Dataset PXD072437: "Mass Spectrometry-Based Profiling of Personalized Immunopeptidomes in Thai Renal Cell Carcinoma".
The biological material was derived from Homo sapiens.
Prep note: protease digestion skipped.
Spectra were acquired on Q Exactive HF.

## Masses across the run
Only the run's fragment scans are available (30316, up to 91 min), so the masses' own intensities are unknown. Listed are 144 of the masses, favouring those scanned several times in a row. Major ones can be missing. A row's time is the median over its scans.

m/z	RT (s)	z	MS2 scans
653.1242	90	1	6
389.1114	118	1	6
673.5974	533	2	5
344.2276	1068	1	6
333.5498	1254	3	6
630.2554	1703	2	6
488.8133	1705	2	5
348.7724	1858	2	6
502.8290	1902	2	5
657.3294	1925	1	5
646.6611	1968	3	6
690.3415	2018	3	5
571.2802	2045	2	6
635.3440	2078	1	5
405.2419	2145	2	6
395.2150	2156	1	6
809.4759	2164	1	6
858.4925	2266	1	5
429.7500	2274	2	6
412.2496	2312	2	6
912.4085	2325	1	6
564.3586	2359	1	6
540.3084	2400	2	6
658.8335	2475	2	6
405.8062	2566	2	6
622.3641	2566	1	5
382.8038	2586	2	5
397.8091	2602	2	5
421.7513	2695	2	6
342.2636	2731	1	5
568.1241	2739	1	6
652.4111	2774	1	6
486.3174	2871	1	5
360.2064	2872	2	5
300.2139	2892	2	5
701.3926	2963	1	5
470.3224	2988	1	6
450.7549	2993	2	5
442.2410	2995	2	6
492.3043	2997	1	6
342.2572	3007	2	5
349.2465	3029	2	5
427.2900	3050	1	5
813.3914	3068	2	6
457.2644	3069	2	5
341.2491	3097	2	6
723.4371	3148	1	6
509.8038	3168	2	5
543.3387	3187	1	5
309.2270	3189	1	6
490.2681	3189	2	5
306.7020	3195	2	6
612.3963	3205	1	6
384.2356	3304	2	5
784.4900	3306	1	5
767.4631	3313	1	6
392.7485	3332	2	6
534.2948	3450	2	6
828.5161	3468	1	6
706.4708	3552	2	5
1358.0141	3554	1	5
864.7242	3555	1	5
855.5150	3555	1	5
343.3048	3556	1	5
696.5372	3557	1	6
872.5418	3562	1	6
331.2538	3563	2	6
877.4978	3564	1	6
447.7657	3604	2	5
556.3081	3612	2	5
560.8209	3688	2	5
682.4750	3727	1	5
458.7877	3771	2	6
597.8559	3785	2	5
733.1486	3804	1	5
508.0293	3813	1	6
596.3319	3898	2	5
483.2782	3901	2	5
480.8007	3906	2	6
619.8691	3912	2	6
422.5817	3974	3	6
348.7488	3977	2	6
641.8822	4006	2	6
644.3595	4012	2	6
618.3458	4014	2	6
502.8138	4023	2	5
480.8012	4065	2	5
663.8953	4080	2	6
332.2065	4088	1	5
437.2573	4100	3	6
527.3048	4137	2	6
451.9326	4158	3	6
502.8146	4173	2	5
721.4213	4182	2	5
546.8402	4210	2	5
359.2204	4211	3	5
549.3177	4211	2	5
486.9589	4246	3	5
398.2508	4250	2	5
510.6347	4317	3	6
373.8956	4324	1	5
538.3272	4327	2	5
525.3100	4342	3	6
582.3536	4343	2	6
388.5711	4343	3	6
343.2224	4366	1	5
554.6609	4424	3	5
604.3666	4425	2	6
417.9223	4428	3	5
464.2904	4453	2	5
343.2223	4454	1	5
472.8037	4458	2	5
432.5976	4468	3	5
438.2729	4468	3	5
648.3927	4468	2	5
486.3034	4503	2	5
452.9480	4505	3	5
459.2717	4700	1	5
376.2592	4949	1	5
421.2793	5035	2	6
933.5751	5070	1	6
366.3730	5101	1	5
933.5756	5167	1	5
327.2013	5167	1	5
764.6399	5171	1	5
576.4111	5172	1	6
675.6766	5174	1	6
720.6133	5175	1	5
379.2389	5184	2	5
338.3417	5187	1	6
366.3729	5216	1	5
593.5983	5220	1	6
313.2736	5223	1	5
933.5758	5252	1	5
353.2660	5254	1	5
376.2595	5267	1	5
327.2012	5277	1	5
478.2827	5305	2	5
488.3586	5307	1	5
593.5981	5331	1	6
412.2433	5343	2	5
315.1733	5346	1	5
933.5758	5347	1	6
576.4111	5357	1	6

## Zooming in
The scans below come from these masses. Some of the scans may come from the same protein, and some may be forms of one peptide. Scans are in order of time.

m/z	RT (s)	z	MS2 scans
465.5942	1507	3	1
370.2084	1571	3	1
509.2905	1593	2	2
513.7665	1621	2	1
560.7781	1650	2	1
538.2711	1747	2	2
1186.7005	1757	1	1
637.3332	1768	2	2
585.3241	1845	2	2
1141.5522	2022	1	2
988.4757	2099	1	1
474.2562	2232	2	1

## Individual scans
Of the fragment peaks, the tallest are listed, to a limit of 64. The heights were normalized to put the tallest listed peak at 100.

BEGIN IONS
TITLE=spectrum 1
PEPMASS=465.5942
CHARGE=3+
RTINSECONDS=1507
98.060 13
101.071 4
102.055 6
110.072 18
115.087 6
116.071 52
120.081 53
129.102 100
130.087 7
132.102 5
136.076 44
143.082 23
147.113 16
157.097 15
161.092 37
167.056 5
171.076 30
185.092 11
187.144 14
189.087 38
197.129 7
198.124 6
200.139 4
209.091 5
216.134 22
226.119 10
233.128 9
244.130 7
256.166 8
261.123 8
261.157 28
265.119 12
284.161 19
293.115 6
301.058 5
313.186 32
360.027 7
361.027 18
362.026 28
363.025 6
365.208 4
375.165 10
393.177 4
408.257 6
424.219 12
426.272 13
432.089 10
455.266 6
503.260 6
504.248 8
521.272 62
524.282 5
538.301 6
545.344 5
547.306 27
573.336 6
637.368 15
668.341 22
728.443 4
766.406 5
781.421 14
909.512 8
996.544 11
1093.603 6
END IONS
Assigned peaks:
* 120.081 = immonium F
* 129.102 = y(1)-H2O
* 130.087 = y(1)-NH3
* 136.076 = immonium Y
* 147.113 = y(1)
* 157.097 = int PS-CO
* 161.092 = a(2)
* 171.076 = b(2)-H2O
* 185.092 = int PS
* 189.087 = b(2)
* 198.124 = int SK-H2O
* 216.134 = int SK
* 233.128 = int PY-CO
* 244.130 = y(2)-NH3
* 261.123 = int PY
* 261.157 = y(2)
* 284.161 = b(3)-H2O
* 313.186 = int PSK
* 365.208 = y(9)³⁺
* 375.165 = int PYN
* 424.219 = y(3)
* 426.272 = int LPSK
* 455.266 = y(7)²⁺
* 503.260 = y(4)-H2O
* 504.248 = y(4)-NH3
* 521.272 = y(4)
* 538.301 = y(9)-H2O²⁺
* 547.306 = y(9)²⁺
* 573.336 = int PSKIF
* 668.341 = y(5)
* 781.421 = y(6)
* 909.512 = y(7)
* 996.544 = y(8)
* 1093.603 = y(9)
Best match: STLPSKIFPYNK [0.99]

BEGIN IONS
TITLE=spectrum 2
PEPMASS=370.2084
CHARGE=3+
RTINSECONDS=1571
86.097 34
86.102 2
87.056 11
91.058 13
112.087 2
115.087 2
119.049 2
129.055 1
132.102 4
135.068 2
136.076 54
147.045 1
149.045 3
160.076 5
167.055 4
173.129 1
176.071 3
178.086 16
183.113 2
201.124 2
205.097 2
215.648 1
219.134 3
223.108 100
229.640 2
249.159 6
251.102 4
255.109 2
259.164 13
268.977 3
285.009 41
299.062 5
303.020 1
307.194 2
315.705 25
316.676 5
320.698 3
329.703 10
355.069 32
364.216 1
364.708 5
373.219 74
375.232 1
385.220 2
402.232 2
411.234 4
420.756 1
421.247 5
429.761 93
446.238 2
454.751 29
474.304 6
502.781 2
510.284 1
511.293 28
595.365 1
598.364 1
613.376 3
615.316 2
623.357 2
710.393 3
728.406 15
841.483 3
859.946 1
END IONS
Assigned peaks:
* 86.097 = immonium L/I
* 112.087 = immonium R-NH3
* 132.102 = y(1)
* 136.076 = immonium Y
* 201.124 = y(2)-H2O
* 219.134 = y(2)
* 223.108 = a(2)
* 251.102 = b(2)
* 307.194 = y(5)-NH3²⁺
* 315.705 = y(5)²⁺
* 364.216 = y(6)-H2O²⁺
* 364.708 = y(6)-NH3²⁺
* 373.219 = y(6)²⁺
* 375.232 = y(3)
* 385.220 = int LDR
* 420.756 = y(7)-H2O²⁺
* 421.247 = y(7)-NH3²⁺
* 429.761 = y(7)²⁺
* 474.304 = y(4)
* 502.781 = y(8)-NH3²⁺
* 511.293 = y(8)²⁺
* 613.376 = y(5)-NH3
* 728.406 = y(6)-NH3
* 841.483 = y(7)-NH3
Best match: SYLDRVRSL [0.99]

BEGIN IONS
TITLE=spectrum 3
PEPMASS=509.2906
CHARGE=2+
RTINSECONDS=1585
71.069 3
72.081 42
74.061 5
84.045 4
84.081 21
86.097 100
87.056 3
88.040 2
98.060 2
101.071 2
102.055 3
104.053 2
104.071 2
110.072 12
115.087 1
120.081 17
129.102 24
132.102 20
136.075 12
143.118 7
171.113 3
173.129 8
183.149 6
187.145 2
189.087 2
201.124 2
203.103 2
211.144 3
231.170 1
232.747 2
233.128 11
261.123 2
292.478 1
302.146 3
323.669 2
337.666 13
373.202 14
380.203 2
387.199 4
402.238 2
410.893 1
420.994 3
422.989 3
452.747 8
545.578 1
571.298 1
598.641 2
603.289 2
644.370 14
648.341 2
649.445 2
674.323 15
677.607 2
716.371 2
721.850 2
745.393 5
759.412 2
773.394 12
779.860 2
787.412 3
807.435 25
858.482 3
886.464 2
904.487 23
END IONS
Assigned peaks:
* 72.081 = immonium V
* 86.097 = immonium L/I
* 88.040 = immonium D
* 132.102 = y(1)
* 136.075 = immonium Y
* 143.118 = int AV-CO
* 171.113 = int AV
* 183.149 = a(2)
* 211.144 = b(2)
* 231.170 = y(2)
* 233.128 = int PY-CO
* 261.123 = int PY
* 452.747 = y(8)²⁺
* 603.289 = int PYARD
* 644.370 = y(6)
* 674.323 = int PYARDA
* 716.371 = b(6)
* 759.412 = a(7)
* 787.412 = b(7)
* 807.435 = y(7)
* 904.487 = y(8)
Best match: IPYARDAVI [0.99]

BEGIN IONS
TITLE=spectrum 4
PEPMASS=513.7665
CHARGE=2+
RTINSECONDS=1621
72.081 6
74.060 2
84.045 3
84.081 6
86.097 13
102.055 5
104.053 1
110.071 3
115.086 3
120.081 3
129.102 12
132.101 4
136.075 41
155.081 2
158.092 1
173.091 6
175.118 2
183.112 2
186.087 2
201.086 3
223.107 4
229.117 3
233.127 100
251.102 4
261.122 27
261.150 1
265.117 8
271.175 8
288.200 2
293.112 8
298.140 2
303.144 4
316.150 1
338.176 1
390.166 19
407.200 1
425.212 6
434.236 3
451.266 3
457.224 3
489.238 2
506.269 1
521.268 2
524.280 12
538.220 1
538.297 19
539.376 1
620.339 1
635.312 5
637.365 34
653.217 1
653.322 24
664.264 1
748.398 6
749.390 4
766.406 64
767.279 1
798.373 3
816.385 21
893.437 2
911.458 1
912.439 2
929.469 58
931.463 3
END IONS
Assigned peaks:
* 72.081 = immonium V
* 84.045 = immonium E-H2O
* 86.097 = immonium L/I
* 102.055 = immonium E
* 132.101 = y(1)
* 136.075 = immonium Y
* 223.107 = int SY-CO
* 229.117 = int EV
* 233.127 = a(2)
* 251.102 = int SY
* 261.122 = b(2)
* 265.117 = int YE-CO
* 271.175 = y(2)-NH3
* 288.200 = y(2)
* 293.112 = int YE
* 298.140 = int EVS-H2O
* 316.150 = int EVS
* 390.166 = b(3)
* 407.200 = int SYR
* 434.236 = y(3)-NH3
* 451.266 = y(3)
* 489.238 = b(4)
* 506.269 = int VSYR
* 521.268 = y(4)-NH3
* 538.297 = y(4)
* 620.339 = y(5)-NH3
* 637.365 = y(5)
* 748.398 = y(6)-H2O
* 766.406 = y(6)
* 911.458 = y(7)-H2O
* 912.439 = y(7)-NH3
* 929.469 = y(7)
Best match: PYEVSYRI [0.99]

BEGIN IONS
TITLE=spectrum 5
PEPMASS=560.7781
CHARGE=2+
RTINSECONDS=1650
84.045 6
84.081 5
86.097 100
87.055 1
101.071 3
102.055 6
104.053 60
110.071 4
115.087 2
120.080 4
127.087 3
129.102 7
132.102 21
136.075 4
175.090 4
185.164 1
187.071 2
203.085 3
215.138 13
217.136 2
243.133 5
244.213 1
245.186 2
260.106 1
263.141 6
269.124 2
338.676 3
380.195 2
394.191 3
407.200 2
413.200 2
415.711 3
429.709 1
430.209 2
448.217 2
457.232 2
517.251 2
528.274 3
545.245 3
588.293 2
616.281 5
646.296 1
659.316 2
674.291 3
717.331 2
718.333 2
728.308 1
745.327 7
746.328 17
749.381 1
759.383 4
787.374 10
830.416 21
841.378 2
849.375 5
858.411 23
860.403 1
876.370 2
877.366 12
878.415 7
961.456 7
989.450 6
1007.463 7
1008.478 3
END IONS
Assigned peaks:
* 84.045 = immonium E-H2O
* 86.097 = immonium L/I
* 101.071 = immonium Q
* 102.055 = immonium E
* 104.053 = immonium M
* 132.102 = y(1)
* 175.090 = int AM-CO
* 203.085 = int AM
* 215.138 = a(2)
* 243.133 = b(2)
* 260.106 = int MQ
* 263.141 = y(2)
* 394.191 = b(6)²⁺
* 429.709 = b(7)²⁺
* 528.274 = b(4)
* 545.245 = int ERMQ
* 659.316 = b(5)
* 749.381 = y(6)
* 759.383 = a(6)
* 787.374 = b(6)
* 830.416 = a(7)
* 841.378 = b(7)-NH3
* 858.411 = b(7)
* 860.403 = y(7)-H2O
* 878.415 = y(7)
* 961.456 = a(8)
* 989.450 = b(8)
* 1007.463 = y(8)
Best match: IEERMQAML [0.99]

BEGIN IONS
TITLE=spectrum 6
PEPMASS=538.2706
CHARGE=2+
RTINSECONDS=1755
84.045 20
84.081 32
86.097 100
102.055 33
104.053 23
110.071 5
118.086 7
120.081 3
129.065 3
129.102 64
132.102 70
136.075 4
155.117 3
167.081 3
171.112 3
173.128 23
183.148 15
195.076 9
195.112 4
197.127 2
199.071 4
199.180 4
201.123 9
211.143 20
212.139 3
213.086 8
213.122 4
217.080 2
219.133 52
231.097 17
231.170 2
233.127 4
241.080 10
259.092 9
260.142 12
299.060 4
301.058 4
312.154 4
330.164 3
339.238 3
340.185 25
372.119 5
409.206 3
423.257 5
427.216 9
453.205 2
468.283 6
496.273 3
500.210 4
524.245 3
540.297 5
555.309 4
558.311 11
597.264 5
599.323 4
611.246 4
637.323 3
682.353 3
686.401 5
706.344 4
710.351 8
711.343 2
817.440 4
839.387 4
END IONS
Assigned peaks:
* 84.045 = immonium E-H2O
* 84.081 = immonium K-NH3
* 86.097 = immonium L/I
* 102.055 = a(1)
* 104.053 = immonium M
* 132.102 = y(1)
* 183.148 = int PL-CO
* 199.071 = int ES-H2O
* 201.123 = y(2)-H2O
* 211.143 = int PL
* 217.080 = int ES
* 219.133 = y(2)
* 231.097 = a(2)
* 241.080 = b(2)-H2O
* 259.092 = b(2)
* 260.142 = int MK
* 330.164 = y(3)-H2O
* 339.238 = int KPL
* 340.185 = int PLE
* 372.119 = b(3)-H2O
* 427.216 = int PLES
* 468.283 = int KPLE
* 500.210 = b(4)-H2O
* 540.297 = y(5)-H2O
* 558.311 = y(5)
* 597.264 = b(5)-H2O
* 686.401 = y(6)
* 710.351 = b(6)-H2O
* 817.440 = y(7)
* 839.387 = b(7)-H2O
Best match: EEMKPLESL [0.95]

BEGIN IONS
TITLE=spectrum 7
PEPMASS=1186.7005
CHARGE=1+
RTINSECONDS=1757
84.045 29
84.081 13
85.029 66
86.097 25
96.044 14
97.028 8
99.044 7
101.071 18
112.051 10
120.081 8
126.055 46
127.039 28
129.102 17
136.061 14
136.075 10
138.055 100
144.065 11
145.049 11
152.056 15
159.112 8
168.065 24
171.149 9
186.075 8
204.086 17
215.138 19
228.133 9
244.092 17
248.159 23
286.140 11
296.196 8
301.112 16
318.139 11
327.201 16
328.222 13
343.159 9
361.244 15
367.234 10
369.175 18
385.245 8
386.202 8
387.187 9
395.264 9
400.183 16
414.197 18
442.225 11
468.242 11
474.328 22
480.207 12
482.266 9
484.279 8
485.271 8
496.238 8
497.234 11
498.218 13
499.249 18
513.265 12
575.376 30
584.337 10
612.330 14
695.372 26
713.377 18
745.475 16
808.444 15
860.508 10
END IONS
Assigned peaks:
* 84.045 = immonium Q-NH3
* 84.081 = immonium K-NH3
* 86.097 = immonium L/I
* 101.071 = immonium Q
* 129.102 = y(1)-H2O
* 171.149 = a(2)
* 248.159 = y(2)
* 286.140 = int DGI
* 301.112 = int QDG
* 327.201 = b(3)
* 328.222 = int ITL
* 343.159 = int VQD
* 361.244 = y(3)
* 385.245 = int GITL
* 387.187 = int DGIT
* 400.183 = int VQDG
* 414.197 = int QDGI
* 442.225 = b(4)
* 474.328 = y(4)
* 499.249 = b(5)
* 575.376 = y(5)
* 584.337 = a(6)
* 612.330 = b(6)
* 695.372 = b(7)-H2O
* 713.377 = b(7)
* 745.475 = y(7)
* 808.444 = b(8)-H2O
* 860.508 = y(8)
Best match: VVQDGITLITK [0.99]

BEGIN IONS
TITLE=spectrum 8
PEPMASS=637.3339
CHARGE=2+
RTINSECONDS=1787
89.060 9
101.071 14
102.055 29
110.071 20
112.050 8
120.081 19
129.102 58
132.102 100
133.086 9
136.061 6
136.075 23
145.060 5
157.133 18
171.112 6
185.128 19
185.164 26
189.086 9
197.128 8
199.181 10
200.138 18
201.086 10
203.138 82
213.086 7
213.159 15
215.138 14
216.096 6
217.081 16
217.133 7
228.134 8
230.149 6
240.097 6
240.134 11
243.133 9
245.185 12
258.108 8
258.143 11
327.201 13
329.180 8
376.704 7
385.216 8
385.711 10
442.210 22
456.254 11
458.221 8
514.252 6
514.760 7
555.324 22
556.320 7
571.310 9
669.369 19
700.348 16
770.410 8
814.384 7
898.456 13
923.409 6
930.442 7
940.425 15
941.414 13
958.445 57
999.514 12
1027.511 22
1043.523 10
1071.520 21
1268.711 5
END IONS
Assigned peaks:
* 102.055 = immonium E
* 132.102 = y(1)
* 185.128 = y(2)-H2O
* 203.138 = y(2)
* 230.149 = a(2)
* 240.134 = b(2)-H2O
* 258.143 = b(2)
* 329.180 = b(3)
* 442.210 = b(8)-H2O²⁺
* 458.221 = b(4)
* 571.310 = b(5)
* 700.348 = b(6)
* 814.384 = b(7)
* 930.442 = a(9)
* 940.425 = b(9)-H2O
* 941.414 = b(9)-NH3
* 958.445 = b(9)
* 1071.520 = b(10)
Best match: KEAELENSGLAL [0.99]

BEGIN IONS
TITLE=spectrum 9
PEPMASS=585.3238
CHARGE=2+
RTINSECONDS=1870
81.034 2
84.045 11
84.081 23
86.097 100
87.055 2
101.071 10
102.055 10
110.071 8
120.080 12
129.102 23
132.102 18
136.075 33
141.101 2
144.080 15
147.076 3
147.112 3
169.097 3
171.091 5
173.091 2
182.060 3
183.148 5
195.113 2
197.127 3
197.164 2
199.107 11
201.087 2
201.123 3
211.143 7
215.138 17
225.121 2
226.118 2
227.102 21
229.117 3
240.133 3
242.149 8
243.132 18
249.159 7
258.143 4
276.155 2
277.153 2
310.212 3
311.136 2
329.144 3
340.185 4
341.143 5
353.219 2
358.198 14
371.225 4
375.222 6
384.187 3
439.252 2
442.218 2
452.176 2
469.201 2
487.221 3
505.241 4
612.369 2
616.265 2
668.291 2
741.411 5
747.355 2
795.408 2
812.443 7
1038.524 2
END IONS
Assigned peaks:
* 84.045 = immonium E-H2O
* 84.081 = immonium K-NH3
* 86.097 = immonium L/I
* 101.071 = immonium Q
* 102.055 = immonium E
* 132.102 = y(1)
* 240.133 = b(2)-H2O
* 243.132 = y(2)-H2O
* 258.143 = b(2)
* 311.136 = int QEA-H2O
* 329.144 = int QEA
* 340.185 = y(3)-H2O
* 353.219 = b(3)-H2O
* 358.198 = y(3)
* 371.225 = b(3)
* 612.369 = b(5)
* 741.411 = b(6)
* 812.443 = b(7)
Best match: KEILQEAPEL [0.99]

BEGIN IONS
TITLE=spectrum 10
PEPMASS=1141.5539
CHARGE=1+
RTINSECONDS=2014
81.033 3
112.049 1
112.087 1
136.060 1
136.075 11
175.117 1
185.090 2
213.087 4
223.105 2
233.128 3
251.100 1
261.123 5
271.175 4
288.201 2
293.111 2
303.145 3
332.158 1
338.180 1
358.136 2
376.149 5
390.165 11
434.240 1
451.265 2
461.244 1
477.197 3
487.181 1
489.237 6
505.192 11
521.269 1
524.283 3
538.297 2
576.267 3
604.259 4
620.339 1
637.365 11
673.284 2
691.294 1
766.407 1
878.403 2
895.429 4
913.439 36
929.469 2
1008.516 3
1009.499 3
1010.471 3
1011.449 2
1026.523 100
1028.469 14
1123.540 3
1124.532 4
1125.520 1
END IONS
Against scan 4, this peptide measures about 115.03 Da heavier. Shared peaks include that scan's y(2), y(3), y(4), y(5), y(6) and y(7). Moved by the same mass: that scan's b(2) to 376.149 (b(3) here), b(3) to 505.192 (b(4) here), b(4) to 604.259 (b(5) here).
Assigned peaks:
* 112.087 = immonium R-NH3
* 136.075 = immonium Y
* 185.090 = a(2)
* 213.087 = b(2)
* 223.105 = int SY-CO
* 233.128 = int PY-CO
* 251.100 = int SY
* 261.123 = int PY
* 288.201 = y(2)
* 293.111 = int YE
* 376.149 = b(3)
* 390.165 = int PYE
* 451.265 = y(3)
* 477.197 = a(4)
* 487.181 = b(4)-H2O
* 489.237 = int PYEV
* 505.192 = b(4)
* 521.269 = y(4)-NH3
* 538.297 = y(4)
* 576.267 = a(5)
* 604.259 = b(5)
* 620.339 = y(5)-NH3
* 637.365 = y(5)
* 673.284 = b(6)-H2O
* 691.294 = b(6)
* 766.407 = y(6)
* 929.469 = y(7)
* 1008.516 = y(8)-H2O
* 1009.499 = y(8)-NH3
* 1026.523 = y(8)
* 1123.540 = p-H2O
* 1124.532 = p-NH3
Best match: DPYEVSYRI [0.99]

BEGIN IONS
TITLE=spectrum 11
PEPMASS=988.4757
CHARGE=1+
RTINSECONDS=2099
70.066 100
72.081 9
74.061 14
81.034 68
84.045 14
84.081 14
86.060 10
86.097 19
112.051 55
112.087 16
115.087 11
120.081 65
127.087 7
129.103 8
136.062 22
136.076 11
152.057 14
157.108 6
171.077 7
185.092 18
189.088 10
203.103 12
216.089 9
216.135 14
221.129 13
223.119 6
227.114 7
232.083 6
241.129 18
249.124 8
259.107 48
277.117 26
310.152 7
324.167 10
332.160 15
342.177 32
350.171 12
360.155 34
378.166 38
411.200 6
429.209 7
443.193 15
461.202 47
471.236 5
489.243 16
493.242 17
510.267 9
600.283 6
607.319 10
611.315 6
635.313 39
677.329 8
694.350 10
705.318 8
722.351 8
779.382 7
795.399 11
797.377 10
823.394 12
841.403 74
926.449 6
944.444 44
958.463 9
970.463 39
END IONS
Assigned peaks:
* 74.061 = immonium T
* 112.087 = immonium R-NH3
* 120.081 = immonium F
* 249.124 = a(2)
* 277.117 = b(2)
* 350.171 = a(3)
* 378.166 = b(3)
* 461.202 = b(4)-H2O
* 493.242 = y(4)-NH3
* 510.267 = y(4)
* 607.319 = a(5)
* 611.315 = y(5)
* 635.313 = b(5)
* 694.350 = y(6)-H2O
* 705.318 = b(6)-NH3
* 722.351 = b(6)
* 795.399 = a(7)
* 823.394 = b(7)
* 970.463 = p-H2O
Best match: [Acetyl]-SFTTRSTF [0.99]

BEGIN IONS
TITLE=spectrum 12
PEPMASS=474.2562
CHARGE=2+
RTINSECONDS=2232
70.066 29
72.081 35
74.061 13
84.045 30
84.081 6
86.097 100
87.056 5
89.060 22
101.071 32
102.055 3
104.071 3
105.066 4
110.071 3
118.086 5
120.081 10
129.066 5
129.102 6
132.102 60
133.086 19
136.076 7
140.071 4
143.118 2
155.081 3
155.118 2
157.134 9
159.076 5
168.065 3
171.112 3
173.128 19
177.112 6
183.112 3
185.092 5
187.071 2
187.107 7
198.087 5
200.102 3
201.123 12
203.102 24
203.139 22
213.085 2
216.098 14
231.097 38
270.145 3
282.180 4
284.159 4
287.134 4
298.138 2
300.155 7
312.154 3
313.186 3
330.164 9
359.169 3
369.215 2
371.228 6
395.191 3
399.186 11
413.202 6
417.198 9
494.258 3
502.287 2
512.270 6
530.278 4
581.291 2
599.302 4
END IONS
Assigned peaks:
* 72.081 = immonium V
* 74.061 = a(1)
* 84.045 = immonium E-H2O
* 86.097 = immonium L/I
* 101.071 = immonium Q
* 102.055 = immonium E
* 132.102 = y(1)
* 173.128 = int SL-CO
* 183.112 = int SL-H2O
* 187.107 = int VS
* 198.087 = int SQ-H2O
* 200.102 = int QA
* 201.123 = int SL
* 203.102 = a(2)
* 203.139 = y(2)
* 213.085 = b(2)-H2O
* 216.098 = int SQ
* 231.097 = b(2)
* 287.134 = int SQA
* 312.154 = b(3)-H2O
* 313.186 = y(3)-H2O
* 330.164 = b(3)
* 399.186 = b(4)-H2O
* 417.198 = b(4)
* 502.287 = a(5)
* 512.270 = b(5)-H2O
* 530.278 = b(5)
* 599.302 = b(6)-H2O
Best match: TEVSLSQAL [0.99]

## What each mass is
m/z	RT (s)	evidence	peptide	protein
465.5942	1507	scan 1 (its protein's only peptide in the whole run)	STLPSKIFPYNK	ZNF682 (rests on one peptide)
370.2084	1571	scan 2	SYLDRVRSL	KRT18 (or a close relative)
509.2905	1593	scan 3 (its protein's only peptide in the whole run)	IPYARDAVI	SFT2D1 (rests on one peptide)
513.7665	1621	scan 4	PYEVSYRI	BTG1 (or a close relative)
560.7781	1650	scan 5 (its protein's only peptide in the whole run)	IEERMQAML	SHPRH (rests on one peptide)
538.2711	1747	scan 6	EEMKPLESL	PRUNE2
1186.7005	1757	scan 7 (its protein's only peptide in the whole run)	VVQDGITLITK	XRCC5 (rests on one peptide)
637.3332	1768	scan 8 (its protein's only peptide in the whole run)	KEAELENSGLAL	ZCCHC8 (rests on one peptide)
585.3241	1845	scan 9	KEILQEAPEL	PRUNE2
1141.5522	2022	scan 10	DPYEVSYRI	BTG1 (or a close relative)
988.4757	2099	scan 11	[Acetyl]-SFTTRSTF	KRT18 (or a close relative)
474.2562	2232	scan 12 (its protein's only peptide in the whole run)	TEVSLSQAL	NCOA5 (rests on one peptide)

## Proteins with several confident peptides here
- Scans 2 and 11: 2 peptides of Keratin, type I cytoskeletal 18 (KRT18, P05783). These scans cover residues 2-9 and 93-101 of its 430 residues.
- Scans 4 and 10: 2 peptides of Protein BTG1 (BTG1, P62324). These scans cover residues 107-115 of its 171 residues. Each could also come from a close relative.
- Scans 6 and 9: 2 peptides of Protein prune homolog 2 (PRUNE2, Q8WUY3). These scans cover residues 150-159 and 2678-2686 of its 3088 residues.